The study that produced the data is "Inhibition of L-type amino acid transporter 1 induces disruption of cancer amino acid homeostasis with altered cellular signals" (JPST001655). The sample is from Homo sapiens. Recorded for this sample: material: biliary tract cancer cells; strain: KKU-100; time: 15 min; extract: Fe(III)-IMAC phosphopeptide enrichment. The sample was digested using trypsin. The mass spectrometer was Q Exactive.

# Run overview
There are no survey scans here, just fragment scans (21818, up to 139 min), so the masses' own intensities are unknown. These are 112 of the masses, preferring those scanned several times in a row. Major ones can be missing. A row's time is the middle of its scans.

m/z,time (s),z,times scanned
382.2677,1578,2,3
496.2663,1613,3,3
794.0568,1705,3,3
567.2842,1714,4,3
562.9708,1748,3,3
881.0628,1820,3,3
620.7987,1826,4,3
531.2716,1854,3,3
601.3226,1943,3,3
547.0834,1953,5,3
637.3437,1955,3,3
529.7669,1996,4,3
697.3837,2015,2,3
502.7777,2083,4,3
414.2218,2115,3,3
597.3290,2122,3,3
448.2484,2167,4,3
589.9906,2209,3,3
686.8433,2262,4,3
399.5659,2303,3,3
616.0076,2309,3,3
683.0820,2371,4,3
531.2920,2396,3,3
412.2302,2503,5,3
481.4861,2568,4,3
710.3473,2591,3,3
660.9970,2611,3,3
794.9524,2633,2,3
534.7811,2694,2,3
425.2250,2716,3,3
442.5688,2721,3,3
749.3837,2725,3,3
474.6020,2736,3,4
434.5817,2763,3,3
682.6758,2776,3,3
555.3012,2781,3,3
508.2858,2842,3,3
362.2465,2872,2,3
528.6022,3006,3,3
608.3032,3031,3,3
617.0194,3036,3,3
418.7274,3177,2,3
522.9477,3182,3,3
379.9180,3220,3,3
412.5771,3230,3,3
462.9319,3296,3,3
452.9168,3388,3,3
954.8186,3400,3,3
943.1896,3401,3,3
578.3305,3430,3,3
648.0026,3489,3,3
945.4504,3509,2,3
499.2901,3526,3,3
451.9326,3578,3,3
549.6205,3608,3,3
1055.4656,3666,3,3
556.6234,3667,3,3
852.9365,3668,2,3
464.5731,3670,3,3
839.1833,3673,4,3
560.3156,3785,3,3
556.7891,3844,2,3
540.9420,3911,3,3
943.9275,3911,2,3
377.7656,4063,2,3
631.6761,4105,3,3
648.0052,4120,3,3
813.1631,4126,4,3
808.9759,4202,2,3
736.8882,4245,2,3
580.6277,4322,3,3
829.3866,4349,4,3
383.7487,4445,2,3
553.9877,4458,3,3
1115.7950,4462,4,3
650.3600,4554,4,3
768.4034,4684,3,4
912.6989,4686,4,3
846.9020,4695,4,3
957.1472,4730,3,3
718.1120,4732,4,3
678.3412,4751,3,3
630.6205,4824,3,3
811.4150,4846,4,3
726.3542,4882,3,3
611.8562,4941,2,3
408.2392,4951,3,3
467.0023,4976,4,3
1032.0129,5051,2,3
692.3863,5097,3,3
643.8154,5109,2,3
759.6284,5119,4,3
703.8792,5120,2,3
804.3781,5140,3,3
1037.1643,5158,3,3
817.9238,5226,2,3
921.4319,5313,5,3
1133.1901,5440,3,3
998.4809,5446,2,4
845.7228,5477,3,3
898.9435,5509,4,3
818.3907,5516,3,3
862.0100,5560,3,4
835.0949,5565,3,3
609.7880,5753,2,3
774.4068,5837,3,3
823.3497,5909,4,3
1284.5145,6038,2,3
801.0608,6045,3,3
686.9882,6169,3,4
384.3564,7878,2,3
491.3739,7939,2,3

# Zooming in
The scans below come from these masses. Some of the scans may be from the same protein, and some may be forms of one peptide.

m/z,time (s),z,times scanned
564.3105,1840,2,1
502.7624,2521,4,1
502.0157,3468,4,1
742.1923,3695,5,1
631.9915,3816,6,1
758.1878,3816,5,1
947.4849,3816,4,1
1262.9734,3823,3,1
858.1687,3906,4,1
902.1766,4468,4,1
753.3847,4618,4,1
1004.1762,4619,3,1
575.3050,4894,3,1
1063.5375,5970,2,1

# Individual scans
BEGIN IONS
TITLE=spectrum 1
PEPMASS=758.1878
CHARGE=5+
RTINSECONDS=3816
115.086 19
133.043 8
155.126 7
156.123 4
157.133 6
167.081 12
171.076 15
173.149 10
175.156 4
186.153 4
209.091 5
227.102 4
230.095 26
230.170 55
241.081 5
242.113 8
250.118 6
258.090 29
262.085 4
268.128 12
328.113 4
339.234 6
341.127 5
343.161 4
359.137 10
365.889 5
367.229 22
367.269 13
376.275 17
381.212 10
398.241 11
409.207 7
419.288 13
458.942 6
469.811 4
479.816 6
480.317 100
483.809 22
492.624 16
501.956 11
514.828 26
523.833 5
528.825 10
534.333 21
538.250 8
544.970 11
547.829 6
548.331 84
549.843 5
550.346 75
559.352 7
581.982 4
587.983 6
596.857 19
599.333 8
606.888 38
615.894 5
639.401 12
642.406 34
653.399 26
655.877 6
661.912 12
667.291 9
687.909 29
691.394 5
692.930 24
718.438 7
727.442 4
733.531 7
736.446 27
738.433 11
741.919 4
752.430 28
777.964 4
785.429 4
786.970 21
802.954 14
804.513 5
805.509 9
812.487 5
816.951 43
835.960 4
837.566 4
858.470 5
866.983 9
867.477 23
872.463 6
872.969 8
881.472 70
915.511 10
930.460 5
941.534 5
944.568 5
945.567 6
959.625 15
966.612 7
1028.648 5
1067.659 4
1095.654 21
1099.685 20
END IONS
Sequence: (tmt)-HIK(tmt)EEPLS(ph)EEEPC(cam)TSTAIAS(ph)PEK(tmt)K(tmt)
Confidence: 0.99
From: Nucleolar protein 58 (NOP58, Q9Y2X3)
Assigned peaks: y1 (376.275); y2 (733.531); y2++ (367.269); y4 (959.625); y6++ (599.333); y7++ (655.877); y8++ (691.394); y9++ (741.919); y10++ (785.429); y11++ (835.960); b1 (367.229); b2 (480.317); b3 (837.566); b3++ (419.288); b4 (966.612); b4++ (483.809); b5 (1095.654); b5++ (548.331); b5+++ (365.889); b6++ (596.857); b6+++ (398.241); b7++ (653.399); b11++ (930.460); y5-H3PO4 (1028.648); y5-H3PO4++ (514.828); y6-H3PO4 (1099.685); y6-H3PO4++ (550.346); y7-H3PO4++ (606.888); y8-H3PO4++ (642.406); y9-H3PO4++ (692.930); y10-H3PO4++ (736.446); y11-H3PO4++ (786.970); y12-H3PO4++ (866.983); y13-H3PO4++ (915.511); b8-H3PO4++ (687.909); b9-H3PO4++ (752.430); b10-H3PO4++ (816.951); b11-H3PO4++ (881.472); a1 (339.234); a5 (1067.659); int EP-H2O (209.091); int EP (227.102); int PC(cam)-CO (230.095); int PC(cam) (258.090); int C(cam)T (262.085); int PC(cam)T-H2O (341.127); int PC(cam)T (359.137); imm. C(cam) (133.043); whole tag (230.170)

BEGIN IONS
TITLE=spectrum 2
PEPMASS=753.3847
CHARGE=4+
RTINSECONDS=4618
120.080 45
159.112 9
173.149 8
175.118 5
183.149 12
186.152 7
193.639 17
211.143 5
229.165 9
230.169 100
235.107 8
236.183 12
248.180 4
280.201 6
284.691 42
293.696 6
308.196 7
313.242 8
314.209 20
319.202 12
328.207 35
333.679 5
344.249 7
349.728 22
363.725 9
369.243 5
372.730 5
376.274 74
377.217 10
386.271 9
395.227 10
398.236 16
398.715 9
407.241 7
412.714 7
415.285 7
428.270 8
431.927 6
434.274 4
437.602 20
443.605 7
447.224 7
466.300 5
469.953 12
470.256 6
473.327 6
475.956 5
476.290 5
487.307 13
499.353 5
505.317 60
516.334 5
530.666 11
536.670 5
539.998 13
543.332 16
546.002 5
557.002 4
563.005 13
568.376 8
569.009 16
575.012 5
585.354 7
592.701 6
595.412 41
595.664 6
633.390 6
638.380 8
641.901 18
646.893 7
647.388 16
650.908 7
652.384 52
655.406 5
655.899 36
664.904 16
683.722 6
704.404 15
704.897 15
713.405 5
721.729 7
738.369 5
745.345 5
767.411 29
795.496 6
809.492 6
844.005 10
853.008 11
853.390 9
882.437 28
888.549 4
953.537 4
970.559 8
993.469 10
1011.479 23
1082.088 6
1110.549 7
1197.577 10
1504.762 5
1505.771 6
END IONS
Sequence: (tmt)-RLS(ph)SAS(ph)TGK(tmt)PPLSVEDDFEK(tmt)
Confidence: 0.50
Other contenders: (tmt)-RLS(ph)SAST(ph)GK(tmt)PPLSVEDDFEK(tmt) - 0.40; (tmt)-RLS(ph)SASTGK(tmt)PPLS(ph)VEDDFEK(tmt) - 0.05
Same sequence; the site is what is uncertain.
From: Zinc finger CCCH domain-containing protein 11A (ZC3H11A, O75152) (or a close relative)
Assigned peaks for the leading candidate: y1 (376.274); y2 (505.317); y3 (652.384); y4 (767.411); y5 (882.437); y6 (1011.479); y7 (1110.549); y8 (1197.577); y11 (1504.762); b1 (386.271); b1++ (193.639); b2 (499.353); b3++ (333.679); b5++ (412.714); y2-H2O (487.307); y6-H2O (993.469); b3-H3PO4 (568.376); b3-H3PO4++ (284.691); b4-H3PO4 (655.406); b4-H3PO4++ (328.207); b5-H3PO4++ (363.725); b6-H3PO4++ (447.224); int PPL (308.196); int PPLS (395.227); int TGK(tmt) (516.334); imm. F (120.080); whole tag (230.169); y11 isotope (1505.771)

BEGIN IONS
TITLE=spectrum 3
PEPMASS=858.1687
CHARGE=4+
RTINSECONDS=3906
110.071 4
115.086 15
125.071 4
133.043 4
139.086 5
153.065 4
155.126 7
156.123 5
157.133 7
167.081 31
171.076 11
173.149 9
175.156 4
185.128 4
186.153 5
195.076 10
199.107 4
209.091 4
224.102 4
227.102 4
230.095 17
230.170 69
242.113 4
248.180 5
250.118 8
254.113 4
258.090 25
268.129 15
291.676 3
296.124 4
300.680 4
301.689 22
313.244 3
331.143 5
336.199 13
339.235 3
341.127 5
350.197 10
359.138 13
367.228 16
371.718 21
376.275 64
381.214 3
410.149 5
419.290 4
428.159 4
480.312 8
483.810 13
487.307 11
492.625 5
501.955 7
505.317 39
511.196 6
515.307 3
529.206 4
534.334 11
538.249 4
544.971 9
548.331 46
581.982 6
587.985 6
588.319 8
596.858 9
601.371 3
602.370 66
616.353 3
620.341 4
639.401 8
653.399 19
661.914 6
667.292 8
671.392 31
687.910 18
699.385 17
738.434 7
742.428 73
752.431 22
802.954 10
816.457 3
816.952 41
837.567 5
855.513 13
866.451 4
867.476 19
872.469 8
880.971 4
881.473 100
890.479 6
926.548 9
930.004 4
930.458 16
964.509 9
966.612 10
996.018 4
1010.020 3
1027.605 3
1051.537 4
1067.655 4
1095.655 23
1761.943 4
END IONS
Against scan 1, the neutral mass is about 357.26 Da lighter. Shared peaks include that scan's b4, b4++, b5, b5++, b6++, b7++, b11++ and y1. Moved by the same mass: that scan's y4 to 602.370 (y3 here).
Sequence: (tmt)-HIK(tmt)EEPLS(ph)EEEPC(cam)TSTAIAS(ph)PEK(tmt)
Confidence: 0.99
From: Nucleolar protein 58 (NOP58, Q9Y2X3)
Assigned peaks: y1 (376.275); y2 (505.317); y3 (602.370); y3++ (301.689); b1 (367.228); b2 (480.312); b3 (837.567); b3++ (419.290); b4 (966.612); b4++ (483.810); b5 (1095.655); b5++ (548.331); b6++ (596.858); b7++ (653.399); b11++ (930.458); y2-H2O (487.307); y4-H3PO4 (671.392); y4-H3PO4++ (336.199); y5-H3PO4 (742.428); y5-H3PO4++ (371.718); y6-H3PO4 (855.513); y7-H3PO4 (926.548); y8-H3PO4 (1027.605); b8-H3PO4++ (687.910); b9-H3PO4++ (752.431); b10-H3PO4++ (816.952); b11-H3PO4 (1761.943); b11-H3PO4++ (881.473); b12-H3PO4++ (930.004); b13-H3PO4++ (1010.020); a1 (339.235); a5 (1067.655); int AI-CO (157.133); int AI (185.128); int EP-CO (199.107); int EP-H2O (209.091); int EP (227.102); int PC(cam)-CO (230.095); int PC(cam) (258.090); int PC(cam)T-H2O (341.127); int PC(cam)T (359.138); int K(tmt)EE (616.353); imm. H (110.071); imm. C(cam) (133.043); whole tag (230.170)

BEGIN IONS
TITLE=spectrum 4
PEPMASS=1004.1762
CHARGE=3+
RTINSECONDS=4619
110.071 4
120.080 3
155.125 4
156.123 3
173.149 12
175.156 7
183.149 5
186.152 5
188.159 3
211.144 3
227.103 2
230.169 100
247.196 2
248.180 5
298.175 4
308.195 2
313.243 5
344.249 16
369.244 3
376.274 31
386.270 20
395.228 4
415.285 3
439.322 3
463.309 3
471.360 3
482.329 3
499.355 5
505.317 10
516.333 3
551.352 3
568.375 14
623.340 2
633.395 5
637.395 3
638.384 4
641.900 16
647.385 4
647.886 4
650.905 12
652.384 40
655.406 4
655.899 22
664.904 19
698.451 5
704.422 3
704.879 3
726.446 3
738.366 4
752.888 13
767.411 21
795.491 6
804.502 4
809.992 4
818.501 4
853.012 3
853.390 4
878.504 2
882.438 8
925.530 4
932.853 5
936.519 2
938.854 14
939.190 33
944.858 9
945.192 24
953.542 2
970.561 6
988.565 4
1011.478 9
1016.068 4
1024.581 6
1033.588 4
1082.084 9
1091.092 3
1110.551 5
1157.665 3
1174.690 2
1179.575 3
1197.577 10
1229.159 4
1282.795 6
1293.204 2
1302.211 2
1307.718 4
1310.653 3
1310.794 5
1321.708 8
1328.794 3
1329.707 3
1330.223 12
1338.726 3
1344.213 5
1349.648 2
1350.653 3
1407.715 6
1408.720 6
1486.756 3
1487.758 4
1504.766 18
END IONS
Sequence: (tmt)-RLS(ph)SAS(ph)TGK(tmt)PPLSVEDDFEK(tmt)
Confidence: 0.35
Other contenders: (tmt)-RLSS(ph)AS(ph)TGK(tmt)PPLSVEDDFEK(tmt) - 0.20; (tmt)-RLS(ph)SAST(ph)GK(tmt)PPLSVEDDFEK(tmt) - 0.20; (tmt)-RLSS(ph)AST(ph)GK(tmt)PPLSVEDDFEK(tmt) - 0.15
Same sequence; the site is what is uncertain.
From: Zinc finger CCCH domain-containing protein 11A (ZC3H11A, O75152) (or a close relative)
Assigned peaks for the leading candidate: y1 (376.274); y2 (505.317); y3 (652.384); y4 (767.411); y5 (882.438); y6 (1011.478); y7 (1110.551); y8 (1197.577); y9 (1310.653); y10 (1407.715); y11 (1504.766); y11++ (752.888); b1 (386.270); b2 (499.355); y8-H2O (1179.575); y11-H2O (1486.756); b2-NH3 (482.329); b3-H3PO4 (568.375); b4-H3PO4 (655.406); b5-H3PO4 (726.446); a2 (471.360); int PLS (298.175); int PPL (308.195); int PPLS (395.228); int TGK(tmt) (516.333); int PPLSVE (623.340); imm. F (120.080); whole tag (230.169); y10 isotope (1408.720); y11-H2O isotope (1487.758)

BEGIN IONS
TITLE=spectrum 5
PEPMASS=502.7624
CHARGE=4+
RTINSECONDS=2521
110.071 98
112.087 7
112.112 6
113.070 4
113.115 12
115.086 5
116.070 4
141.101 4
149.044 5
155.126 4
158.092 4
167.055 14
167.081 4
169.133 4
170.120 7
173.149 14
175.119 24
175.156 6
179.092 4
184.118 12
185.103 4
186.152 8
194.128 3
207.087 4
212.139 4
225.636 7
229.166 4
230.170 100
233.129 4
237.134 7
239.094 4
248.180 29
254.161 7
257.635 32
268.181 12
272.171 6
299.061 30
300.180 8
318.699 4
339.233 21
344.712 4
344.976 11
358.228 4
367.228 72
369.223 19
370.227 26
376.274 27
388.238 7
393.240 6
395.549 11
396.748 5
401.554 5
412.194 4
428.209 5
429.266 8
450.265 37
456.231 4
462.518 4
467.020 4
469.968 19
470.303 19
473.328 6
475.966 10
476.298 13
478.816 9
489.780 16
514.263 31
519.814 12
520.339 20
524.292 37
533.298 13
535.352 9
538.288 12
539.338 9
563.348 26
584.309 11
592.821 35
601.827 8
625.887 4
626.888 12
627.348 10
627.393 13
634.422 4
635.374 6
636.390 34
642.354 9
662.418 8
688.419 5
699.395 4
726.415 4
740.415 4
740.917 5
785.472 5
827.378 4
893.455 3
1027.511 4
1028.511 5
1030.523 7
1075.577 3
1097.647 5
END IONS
Sequence: (tmt)-HM(ox)LVHS(ph)GERPYK(tmt)
Confidence: 0.99
From: Ras-responsive element-binding protein 1 (RREB1, Q92766)
Assigned peaks: y1 (376.274); y2 (539.338); y3 (636.390); y3++ (318.699); y4++ (396.748); y6++ (489.780); y8+++ (428.209); b1 (367.228); b1++ (184.118); b2 (514.263); b2++ (257.635); b3 (627.348); b4 (726.415); y4-NH3++ (388.238); y7-H3PO4++ (524.292); y8-H3PO4++ (592.821); y9-H3PO4++ (642.354); b2-CH4SO (450.265); b3-CH4SO (563.348); b4-CH4SO (662.418); a1 (339.233); imm. H (110.071); imm. R-NH3 (112.087); whole tag (230.170)

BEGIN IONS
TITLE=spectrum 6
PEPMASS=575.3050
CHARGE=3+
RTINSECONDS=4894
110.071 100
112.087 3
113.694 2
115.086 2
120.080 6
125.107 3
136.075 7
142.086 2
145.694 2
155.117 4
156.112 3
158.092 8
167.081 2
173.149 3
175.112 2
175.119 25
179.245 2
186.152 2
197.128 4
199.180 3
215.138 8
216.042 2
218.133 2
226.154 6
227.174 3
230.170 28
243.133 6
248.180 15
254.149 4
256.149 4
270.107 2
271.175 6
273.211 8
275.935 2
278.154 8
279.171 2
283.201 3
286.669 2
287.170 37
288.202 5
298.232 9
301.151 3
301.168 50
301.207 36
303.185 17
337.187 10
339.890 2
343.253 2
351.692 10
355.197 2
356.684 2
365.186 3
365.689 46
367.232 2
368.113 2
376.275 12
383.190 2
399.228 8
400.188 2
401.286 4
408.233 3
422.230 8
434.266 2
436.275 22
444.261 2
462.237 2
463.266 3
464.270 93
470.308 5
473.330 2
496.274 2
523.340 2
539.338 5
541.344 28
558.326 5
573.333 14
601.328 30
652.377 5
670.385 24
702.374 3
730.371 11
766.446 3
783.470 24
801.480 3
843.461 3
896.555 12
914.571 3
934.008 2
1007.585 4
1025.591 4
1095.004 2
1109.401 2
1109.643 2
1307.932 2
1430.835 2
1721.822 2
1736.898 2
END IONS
Sequence: (tmt)-AYHELLEAS(ph)LLR
Confidence: 0.99
From: Calcineurin-binding protein cabin-1 (CABIN1, Q9Y6J0)
Assigned peaks: y1 (175.119); y2 (288.202); y3 (401.286); b1 (301.207); b2 (464.270); b3 (601.328); b3++ (301.168); b4 (730.371); b4++ (365.689); b5 (843.461); b5++ (422.230); y1-NH3 (158.092); y2-NH3 (271.175); y4-H3PO4 (470.308); y5-H3PO4 (541.344); y6-H3PO4 (670.385); y7-H3PO4 (783.470); y8-H3PO4 (896.555); y9-H3PO4 (1025.591); b4-H2O++ (356.684); a1 (273.211); a2 (436.275); a3 (573.333); a4 (702.374); int LL-CO (199.180); int EL-CO (215.138); int LL (227.174); int EL (243.133); imm. H (110.071); imm. R-NH3 (112.087); imm. Y (136.075); whole tag (230.170)

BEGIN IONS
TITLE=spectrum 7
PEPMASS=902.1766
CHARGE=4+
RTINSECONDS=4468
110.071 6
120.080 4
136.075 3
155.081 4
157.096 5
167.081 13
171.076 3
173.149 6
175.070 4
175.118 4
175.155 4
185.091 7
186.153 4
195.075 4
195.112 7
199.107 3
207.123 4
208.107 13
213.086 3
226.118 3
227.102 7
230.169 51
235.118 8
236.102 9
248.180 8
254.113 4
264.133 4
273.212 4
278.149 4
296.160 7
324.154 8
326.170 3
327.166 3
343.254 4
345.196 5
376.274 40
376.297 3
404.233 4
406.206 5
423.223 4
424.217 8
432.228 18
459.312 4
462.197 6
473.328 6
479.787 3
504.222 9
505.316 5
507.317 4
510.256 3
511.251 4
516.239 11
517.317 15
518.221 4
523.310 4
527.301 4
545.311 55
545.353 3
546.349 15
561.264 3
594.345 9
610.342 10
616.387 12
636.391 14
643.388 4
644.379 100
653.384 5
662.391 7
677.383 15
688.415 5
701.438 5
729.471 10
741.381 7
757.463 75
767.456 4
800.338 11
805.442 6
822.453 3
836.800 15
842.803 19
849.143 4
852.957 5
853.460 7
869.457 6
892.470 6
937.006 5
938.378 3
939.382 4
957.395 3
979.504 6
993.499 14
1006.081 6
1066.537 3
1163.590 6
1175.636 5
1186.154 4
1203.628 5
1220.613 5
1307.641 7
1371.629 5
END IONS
Sequence: (tmt)-DSLVLPPTQSSSDSS(ph)PPEVSGPSSSQMSM(ox)K(tmt) picked at isotope +2
Confidence: 0.35
Other contenders: (tmt)-DSLVLPPT(ph)QSSSDSSPPEVSGPSSSQMSM(ox)K(tmt) picked at isotope +2 - 0.10; (tmt)-DSLVLPPTQSS(ph)SDSSPPEVSGPSSSQMSM(ox)K(tmt) picked at isotope +2 - 0.10; (tmt)-DSLVLPPTQS(ph)SSDSSPPEVSGPSSSQMSM(ox)K(tmt) picked at isotope +2 - 0.10; something unlisted - 0.35
Same sequence; the site is what is uncertain.
From: Zinc finger CCCH domain-containing protein 11A (ZC3H11A, O75152) (or a close relative), if the peptide is right
Assigned peaks for the leading candidate: y1 (376.274); y2 (523.310); y3 (610.342); y4 (741.381); y11 (1371.629); b1 (345.196); b2 (432.228); b3 (545.311); b4 (644.379); b5 (757.463); y2-CH4SO (459.312); y4-CH4SO (677.383); y5-CH4SO (805.442); y6-CH4SO (892.470); y7-CH4SO (979.504); y8-CH4SO (1066.537); y9-CH4SO (1163.590); y10-CH4SO (1220.613); y11-CH4SO (1307.641); b3-H2O (527.301); a2 (404.233); a3 (517.317); a4 (616.387); a5 (729.471); int PPT-H2O (278.149); int PPT (296.160); int PPE (324.154); int PEV (326.170); int PTQ (327.166); int PPEV (423.223); int PPTQ (424.217); int PPEVS (510.256); int PPTQS (511.251); whole tag (230.169)

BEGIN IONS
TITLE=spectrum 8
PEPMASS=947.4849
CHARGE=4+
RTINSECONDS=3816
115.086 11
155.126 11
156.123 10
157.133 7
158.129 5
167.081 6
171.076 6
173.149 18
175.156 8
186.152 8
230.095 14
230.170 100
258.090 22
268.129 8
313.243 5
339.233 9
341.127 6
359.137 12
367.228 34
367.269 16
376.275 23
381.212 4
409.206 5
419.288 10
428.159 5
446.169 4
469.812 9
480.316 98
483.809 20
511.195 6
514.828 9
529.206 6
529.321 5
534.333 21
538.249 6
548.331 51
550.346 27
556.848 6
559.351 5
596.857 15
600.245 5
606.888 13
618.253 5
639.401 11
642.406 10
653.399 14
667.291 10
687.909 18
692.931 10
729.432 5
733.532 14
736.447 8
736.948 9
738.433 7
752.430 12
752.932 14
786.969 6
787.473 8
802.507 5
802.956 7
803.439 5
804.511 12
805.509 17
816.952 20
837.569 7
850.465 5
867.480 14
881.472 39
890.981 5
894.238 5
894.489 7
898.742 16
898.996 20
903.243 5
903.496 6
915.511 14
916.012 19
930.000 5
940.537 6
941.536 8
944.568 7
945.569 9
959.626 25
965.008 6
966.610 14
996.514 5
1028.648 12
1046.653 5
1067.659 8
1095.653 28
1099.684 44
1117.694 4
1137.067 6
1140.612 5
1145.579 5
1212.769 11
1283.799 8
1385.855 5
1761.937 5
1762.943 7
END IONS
The same neutral mass as scan 1, at another charge and at about the same time. Recurring here: scan 1's b5, b5++, b6++, b7++, y1, y2, y2++ and y4.
Sequence: (tmt)-HIK(tmt)EEPLS(ph)EEEPC(cam)TSTAIAS(ph)PEK(tmt)K(tmt)
Confidence: 0.99
From: Nucleolar protein 58 (NOP58, Q9Y2X3)
Assigned peaks: y1 (376.275); y2 (733.532); y2++ (367.269); y4 (959.626); b1 (367.228); b2 (480.316); b3 (837.569); b3++ (419.288); b4 (966.610); b4++ (483.809); b5 (1095.653); b5++ (548.331); b6++ (596.857); b7++ (653.399); y5-H3PO4 (1028.648); y5-H3PO4++ (514.828); y6-H3PO4 (1099.684); y6-H3PO4++ (550.346); y7-H3PO4 (1212.769); y7-H3PO4++ (606.888); y8-H3PO4 (1283.799); y8-H3PO4++ (642.406); y9-H3PO4++ (692.931); y10-H3PO4++ (736.447); y11-H3PO4++ (786.969); y13-H3PO4++ (915.511); b8-H3PO4++ (687.909); b9-H3PO4++ (752.430); b10-H3PO4++ (816.952); b11-H3PO4 (1761.937); b11-H3PO4++ (881.472); b12-H3PO4++ (930.000); a1 (339.233); a5 (1067.659); int PC(cam)-CO (230.095); int PC(cam) (258.090); int PC(cam)T-H2O (341.127); int PC(cam)T (359.137); int PC(cam)TS (446.169); int PC(cam)TSTA (618.253); int IK(tmt)EE (729.432); whole tag (230.170); y10-H3PO4++ isotope (736.948); b9-H3PO4++ isotope (752.932); y11-H3PO4++ isotope (787.473); y13-H3PO4++ isotope (916.012); b11-H3PO4 isotope (1762.943)

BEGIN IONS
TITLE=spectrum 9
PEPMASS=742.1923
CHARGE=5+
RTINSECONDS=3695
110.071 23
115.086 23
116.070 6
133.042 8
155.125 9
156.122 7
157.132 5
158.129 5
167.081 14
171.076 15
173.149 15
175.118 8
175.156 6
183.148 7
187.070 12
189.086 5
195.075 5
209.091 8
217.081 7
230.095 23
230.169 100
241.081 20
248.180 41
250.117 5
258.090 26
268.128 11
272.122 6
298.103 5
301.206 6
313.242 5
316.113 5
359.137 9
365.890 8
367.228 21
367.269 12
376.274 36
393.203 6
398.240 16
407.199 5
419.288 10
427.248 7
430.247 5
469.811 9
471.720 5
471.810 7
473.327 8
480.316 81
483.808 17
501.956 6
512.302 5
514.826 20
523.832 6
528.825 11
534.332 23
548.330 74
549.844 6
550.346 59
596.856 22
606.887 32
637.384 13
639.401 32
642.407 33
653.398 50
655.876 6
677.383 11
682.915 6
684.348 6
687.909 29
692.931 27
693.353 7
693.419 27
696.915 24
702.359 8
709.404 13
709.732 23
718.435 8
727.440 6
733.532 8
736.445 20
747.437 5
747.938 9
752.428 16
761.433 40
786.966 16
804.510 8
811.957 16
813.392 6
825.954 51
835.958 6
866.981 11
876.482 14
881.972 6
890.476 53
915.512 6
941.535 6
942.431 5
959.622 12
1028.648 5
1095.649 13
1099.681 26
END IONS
Against scan 1, this peptide measures about 79.98 Da lighter. Recurring here: that scan's b6+++, b7++, y1, y2, y2++, y4, y7++ and y11++. Moved by the same mass, divided by the ion's charge: scan 1's b11++ to 890.476.
Sequence: (tmt)-HIK(tmt)EEPLSEEEPC(cam)TSTAIAS(ph)PEK(tmt)K(tmt)
Confidence: 0.99
From: Nucleolar protein 58 (NOP58, Q9Y2X3)
Assigned peaks: y1 (376.274); y2 (733.532); y2++ (367.269); y4 (959.622); y7++ (655.876); y11++ (835.958); b1 (367.228); b2 (480.316); b3++ (419.288); b4++ (483.808); b5 (1095.649); b5++ (548.330); b5+++ (365.890); b6++ (596.856); b6+++ (398.240); b7++ (653.398); b8++ (696.915); b9++ (761.433); b10++ (825.954); b11++ (890.476); y5-H3PO4 (1028.648); y5-H3PO4++ (514.826); y6-H3PO4 (1099.681); y6-H3PO4++ (550.346); y7-H3PO4++ (606.887); y8-H3PO4++ (642.407); y9-H3PO4++ (692.931); y10-H3PO4++ (736.445); y11-H3PO4++ (786.966); y12-H3PO4++ (866.981); y13-H3PO4++ (915.512); b8-H2O++ (687.909); b9-H2O++ (752.428); b11-NH3++ (881.972); int TS-H2O (171.076); int TS (189.086); int SE (217.081); int PC(cam)-CO (230.095); int PC(cam) (258.090); int PC(cam)T (359.137); imm. H (110.071); imm. C(cam) (133.042); whole tag (230.169)

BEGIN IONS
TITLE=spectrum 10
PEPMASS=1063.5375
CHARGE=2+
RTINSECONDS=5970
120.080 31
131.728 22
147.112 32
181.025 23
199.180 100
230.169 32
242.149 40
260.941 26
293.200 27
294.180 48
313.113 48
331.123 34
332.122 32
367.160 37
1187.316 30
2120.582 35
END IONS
Sequence: (ac)-M(ox)AADESSQNTLRLQFK(tmt)
Confidence: 0.35
Other contenders: something unlisted - 0.65
From: Coiled-coil domain-containing protein 13 (CCDC13, Q8IYE1), if the peptide is right
Assigned peaks: b3 (332.122); imm. F (120.080); whole tag (230.169)

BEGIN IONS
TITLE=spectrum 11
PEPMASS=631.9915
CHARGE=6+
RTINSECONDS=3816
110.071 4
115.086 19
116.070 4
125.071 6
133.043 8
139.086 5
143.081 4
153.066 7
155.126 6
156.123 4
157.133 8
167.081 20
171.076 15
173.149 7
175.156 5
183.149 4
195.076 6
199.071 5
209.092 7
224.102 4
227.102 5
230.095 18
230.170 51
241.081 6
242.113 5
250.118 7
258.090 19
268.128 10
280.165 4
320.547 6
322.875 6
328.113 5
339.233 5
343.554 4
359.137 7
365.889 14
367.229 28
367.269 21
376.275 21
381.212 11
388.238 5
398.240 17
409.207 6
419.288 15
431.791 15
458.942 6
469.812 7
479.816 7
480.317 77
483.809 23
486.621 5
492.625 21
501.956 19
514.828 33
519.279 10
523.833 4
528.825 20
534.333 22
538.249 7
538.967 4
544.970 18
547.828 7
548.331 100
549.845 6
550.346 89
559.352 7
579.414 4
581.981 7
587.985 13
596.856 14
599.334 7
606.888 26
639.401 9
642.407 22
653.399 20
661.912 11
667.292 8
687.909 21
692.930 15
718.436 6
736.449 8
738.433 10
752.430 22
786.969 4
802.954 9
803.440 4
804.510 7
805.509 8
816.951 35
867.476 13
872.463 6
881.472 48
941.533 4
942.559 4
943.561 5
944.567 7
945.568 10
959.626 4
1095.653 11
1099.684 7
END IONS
Same neutral mass as scan 1, at another charge and at about the same time. Shared peaks include scan 1's b5+++, b6++, b6+++, b7++, y1, y2++, y4 and y6++.
Sequence: (tmt)-HIK(tmt)EEPLS(ph)EEEPC(cam)TSTAIAS(ph)PEK(tmt)K(tmt)
Confidence: 0.99
From: Nucleolar protein 58 (NOP58, Q9Y2X3)
Assigned peaks: y1 (376.275); y2++ (367.269); y3++ (431.791); y4 (959.626); y4+++ (320.547); y6++ (599.334); b1 (367.229); b2 (480.317); b3++ (419.288); b4++ (483.809); b4+++ (322.875); b5 (1095.653); b5++ (548.331); b5+++ (365.889); b6++ (596.856); b6+++ (398.240); b7++ (653.399); y5-H3PO4++ (514.828); y6-H3PO4 (1099.684); y6-H3PO4++ (550.346); y7-H3PO4++ (606.888); y8-H3PO4++ (642.407); y9-H3PO4++ (692.930); y10-H3PO4++ (736.449); y11-H3PO4++ (786.969); b8-H3PO4++ (687.909); b9-H3PO4++ (752.430); b10-H3PO4++ (816.951); b11-H3PO4++ (881.472); a1 (339.233); int EP-H2O (209.092); int EP (227.102); int PC(cam)-CO (230.095); int PC(cam) (258.090); int PC(cam)T (359.137); imm. H (110.071); imm. C(cam) (133.043); whole tag (230.170)

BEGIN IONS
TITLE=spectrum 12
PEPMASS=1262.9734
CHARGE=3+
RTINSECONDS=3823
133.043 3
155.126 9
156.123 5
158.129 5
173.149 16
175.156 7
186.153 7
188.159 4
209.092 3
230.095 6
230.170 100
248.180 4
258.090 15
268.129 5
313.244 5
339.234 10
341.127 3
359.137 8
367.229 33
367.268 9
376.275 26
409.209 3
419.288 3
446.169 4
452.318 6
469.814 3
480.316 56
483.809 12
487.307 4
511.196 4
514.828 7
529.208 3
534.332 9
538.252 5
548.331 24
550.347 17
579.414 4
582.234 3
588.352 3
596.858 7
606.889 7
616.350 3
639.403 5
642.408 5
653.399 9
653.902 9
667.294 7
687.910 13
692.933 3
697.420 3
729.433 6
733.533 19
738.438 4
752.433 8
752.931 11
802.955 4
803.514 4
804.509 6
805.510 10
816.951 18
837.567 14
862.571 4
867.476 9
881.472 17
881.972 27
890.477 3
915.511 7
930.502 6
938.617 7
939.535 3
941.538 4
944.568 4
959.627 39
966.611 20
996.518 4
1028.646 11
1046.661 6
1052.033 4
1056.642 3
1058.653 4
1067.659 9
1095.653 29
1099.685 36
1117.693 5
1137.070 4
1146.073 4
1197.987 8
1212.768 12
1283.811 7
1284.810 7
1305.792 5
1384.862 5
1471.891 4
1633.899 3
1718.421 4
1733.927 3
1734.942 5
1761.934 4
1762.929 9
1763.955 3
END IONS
Same neutral mass as scan 1, at another charge and at about the same time. Shared peaks include that scan's b5, b5++, b6++, b7++, y1, y2, y2++ and y4.
Sequence: (tmt)-HIK(tmt)EEPLS(ph)EEEPC(cam)TSTAIAS(ph)PEK(tmt)K(tmt)
Confidence: 0.99
From: Nucleolar protein 58 (NOP58, Q9Y2X3)
Assigned peaks: y1 (376.275); y2 (733.533); y2++ (367.268); y3 (862.571); y4 (959.627); b1 (367.229); b2 (480.316); b3 (837.567); b3++ (419.288); b4 (966.611); b4++ (483.809); b5 (1095.653); b5++ (548.331); b6++ (596.858); b7 (1305.792); b7++ (653.399); y5-H3PO4 (1028.646); y5-H3PO4++ (514.828); y6-H3PO4 (1099.685); y6-H3PO4++ (550.347); y7-H3PO4 (1212.768); y7-H3PO4++ (606.889); y8-H3PO4 (1283.811); y8-H3PO4++ (642.408); y9-H3PO4 (1384.862); y9-H3PO4++ (692.933); y10-H3PO4 (1471.891); y13-H3PO4++ (915.511); b8-H3PO4++ (687.910); b9-H3PO4++ (752.433); b10-H3PO4++ (816.951); b11-H3PO4 (1761.934); b11-H3PO4++ (881.472); a1 (339.234); a2 (452.318); a4 (938.617); a5 (1067.659); int PC(cam)-CO (230.095); int PC(cam) (258.090); int PC(cam)T-H2O (341.127); int PC(cam)T (359.137); int PC(cam)TS (446.169); int K(tmt)E (487.307); int K(tmt)EE (616.350); int IK(tmt)EE (729.433); imm. C(cam) (133.043); whole tag (230.170); b7++ isotope (653.902); b9-H3PO4++ isotope (752.931); b11-H3PO4++ isotope (881.972); y8-H3PO4 isotope (1284.810); b11-H3PO4 isotope (1762.929)

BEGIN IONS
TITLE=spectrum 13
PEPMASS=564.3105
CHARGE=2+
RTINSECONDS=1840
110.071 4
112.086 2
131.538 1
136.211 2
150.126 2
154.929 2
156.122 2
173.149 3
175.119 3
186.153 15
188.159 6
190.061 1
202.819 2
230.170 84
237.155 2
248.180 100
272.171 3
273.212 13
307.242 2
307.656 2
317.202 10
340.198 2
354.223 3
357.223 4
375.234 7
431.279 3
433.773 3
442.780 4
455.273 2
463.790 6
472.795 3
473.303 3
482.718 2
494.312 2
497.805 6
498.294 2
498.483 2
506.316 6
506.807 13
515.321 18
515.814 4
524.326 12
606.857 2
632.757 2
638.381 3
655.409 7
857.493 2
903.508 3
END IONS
Sequence: (tmt)-SRS(ph)ISLR
Confidence: 0.25
Other contenders: something unlisted - 0.75
From: Serine/arginine-rich splicing factor 7 (SRSF7, Q16629), if the peptide is right
Assigned peaks: y1 (175.119); y3 (375.234); b1 (317.202); b2 (473.303); y3-H2O (357.223); b4-H3PO4 (655.409); precursor-H3PO4++ (515.321); imm. R-NH3 (112.086); whole tag (230.170)

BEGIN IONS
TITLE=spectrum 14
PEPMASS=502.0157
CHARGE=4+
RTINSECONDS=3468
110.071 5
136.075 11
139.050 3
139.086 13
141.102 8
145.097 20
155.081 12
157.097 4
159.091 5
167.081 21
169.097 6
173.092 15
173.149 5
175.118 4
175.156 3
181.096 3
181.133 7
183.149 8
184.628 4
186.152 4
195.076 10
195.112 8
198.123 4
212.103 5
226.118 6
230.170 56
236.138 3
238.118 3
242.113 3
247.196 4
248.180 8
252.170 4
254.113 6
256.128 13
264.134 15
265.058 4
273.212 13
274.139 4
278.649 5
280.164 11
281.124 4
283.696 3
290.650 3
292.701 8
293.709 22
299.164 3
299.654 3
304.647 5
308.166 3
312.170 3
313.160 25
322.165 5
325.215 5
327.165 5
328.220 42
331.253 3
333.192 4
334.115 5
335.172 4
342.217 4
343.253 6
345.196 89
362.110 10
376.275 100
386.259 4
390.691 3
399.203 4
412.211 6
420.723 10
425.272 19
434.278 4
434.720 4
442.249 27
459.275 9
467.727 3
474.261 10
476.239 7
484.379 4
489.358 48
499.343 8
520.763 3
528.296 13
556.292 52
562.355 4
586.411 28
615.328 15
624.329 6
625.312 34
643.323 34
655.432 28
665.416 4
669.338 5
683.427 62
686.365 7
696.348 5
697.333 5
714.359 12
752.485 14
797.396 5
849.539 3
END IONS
Sequence: (tmt)-DPNSATATAPPS(ph)PLK(tmt)
Confidence: 0.95
From: Ras-responsive element-binding protein 1 (RREB1, Q92766)
Assigned peaks: y1 (376.275); y2 (489.358); y3 (586.411); y3++ (293.709); y6++ (474.261); b1 (345.196); b2 (442.249); b3 (556.292); b4 (643.323); b5 (714.359); y4-H3PO4 (655.432); y4-H3PO4++ (328.220); y5-H3PO4 (752.485); y6-H3PO4 (849.539); y6-H3PO4++ (425.272); b4-H2O (625.312); b5-H2O (696.348); b5-NH3 (697.333); b6-H2O (797.396); a3 (528.296); a4 (615.328); a5 (686.365); int AP-CO (141.102); int AT-CO (145.097); int AT-H2O (155.081); int AP (169.097); int AT (173.092); int PP (195.112); int PN (212.103); int TAT-H2O (256.128); int PS(ph) (265.058); int TAT (274.139); int PPS(ph) (362.110); whole tag (230.170)

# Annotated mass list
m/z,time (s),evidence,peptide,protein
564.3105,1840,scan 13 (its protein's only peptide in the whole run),(tmt)-SRS(ph)ISLR (only a guess),"SRSF7, if the peptide is right (rests on one peptide)"
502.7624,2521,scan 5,(tmt)-HM(ox)LVHS(ph)GERPYK(tmt),RREB1
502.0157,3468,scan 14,(tmt)-DPNSATATAPPS(ph)PLK(tmt),RREB1
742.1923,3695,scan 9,(tmt)-HIK(tmt)EEPLSEEEPC(cam)TSTAIAS(ph)PEK(tmt)K(tmt),NOP58
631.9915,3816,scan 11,(tmt)-HIK(tmt)EEPLS(ph)EEEPC(cam)TSTAIAS(ph)PEK(tmt)K(tmt),NOP58
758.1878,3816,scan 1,(tmt)-HIK(tmt)EEPLS(ph)EEEPC(cam)TSTAIAS(ph)PEK(tmt)K(tmt),NOP58
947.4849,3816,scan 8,(tmt)-HIK(tmt)EEPLS(ph)EEEPC(cam)TSTAIAS(ph)PEK(tmt)K(tmt),NOP58
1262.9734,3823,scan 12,(tmt)-HIK(tmt)EEPLS(ph)EEEPC(cam)TSTAIAS(ph)PEK(tmt)K(tmt),NOP58
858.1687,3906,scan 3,(tmt)-HIK(tmt)EEPLS(ph)EEEPC(cam)TSTAIAS(ph)PEK(tmt),NOP58
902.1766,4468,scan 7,(tmt)-DSLVLPPTQSSSDSS(ph)PPEVSGPSSSQMSM(ox)K(tmt) picked at isotope +2 (only a guess),"ZC3H11A (or a close relative), if the peptide is right"
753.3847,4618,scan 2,(tmt)-RLS(ph)SAS(ph)TGK(tmt)PPLSVEDDFEK(tmt) (site uncertain),ZC3H11A (or a close relative)
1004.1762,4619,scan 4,(tmt)-RLS(ph)SAS(ph)TGK(tmt)PPLSVEDDFEK(tmt) (site uncertain),ZC3H11A (or a close relative)
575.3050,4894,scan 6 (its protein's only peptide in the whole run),(tmt)-AYHELLEAS(ph)LLR,CABIN1 (rests on one peptide)
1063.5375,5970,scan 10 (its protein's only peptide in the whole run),(ac)-M(ox)AADESSQNTLRLQFK(tmt) (only a guess),"CCDC13, if the peptide is right (rests on one peptide)"

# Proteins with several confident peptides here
- Scans 1, 3, 8, 9, 11 and 12: 2 peptides of Nucleolar protein 58 (NOP58, Q9Y2X3). These scans cover residues 495-518 of its 529 residues.
- Scans 5 and 14: 2 peptides of Ras-responsive element-binding protein 1 (RREB1, Q92766). These scans cover residues 115-126 and 150-164 of its 1687 residues.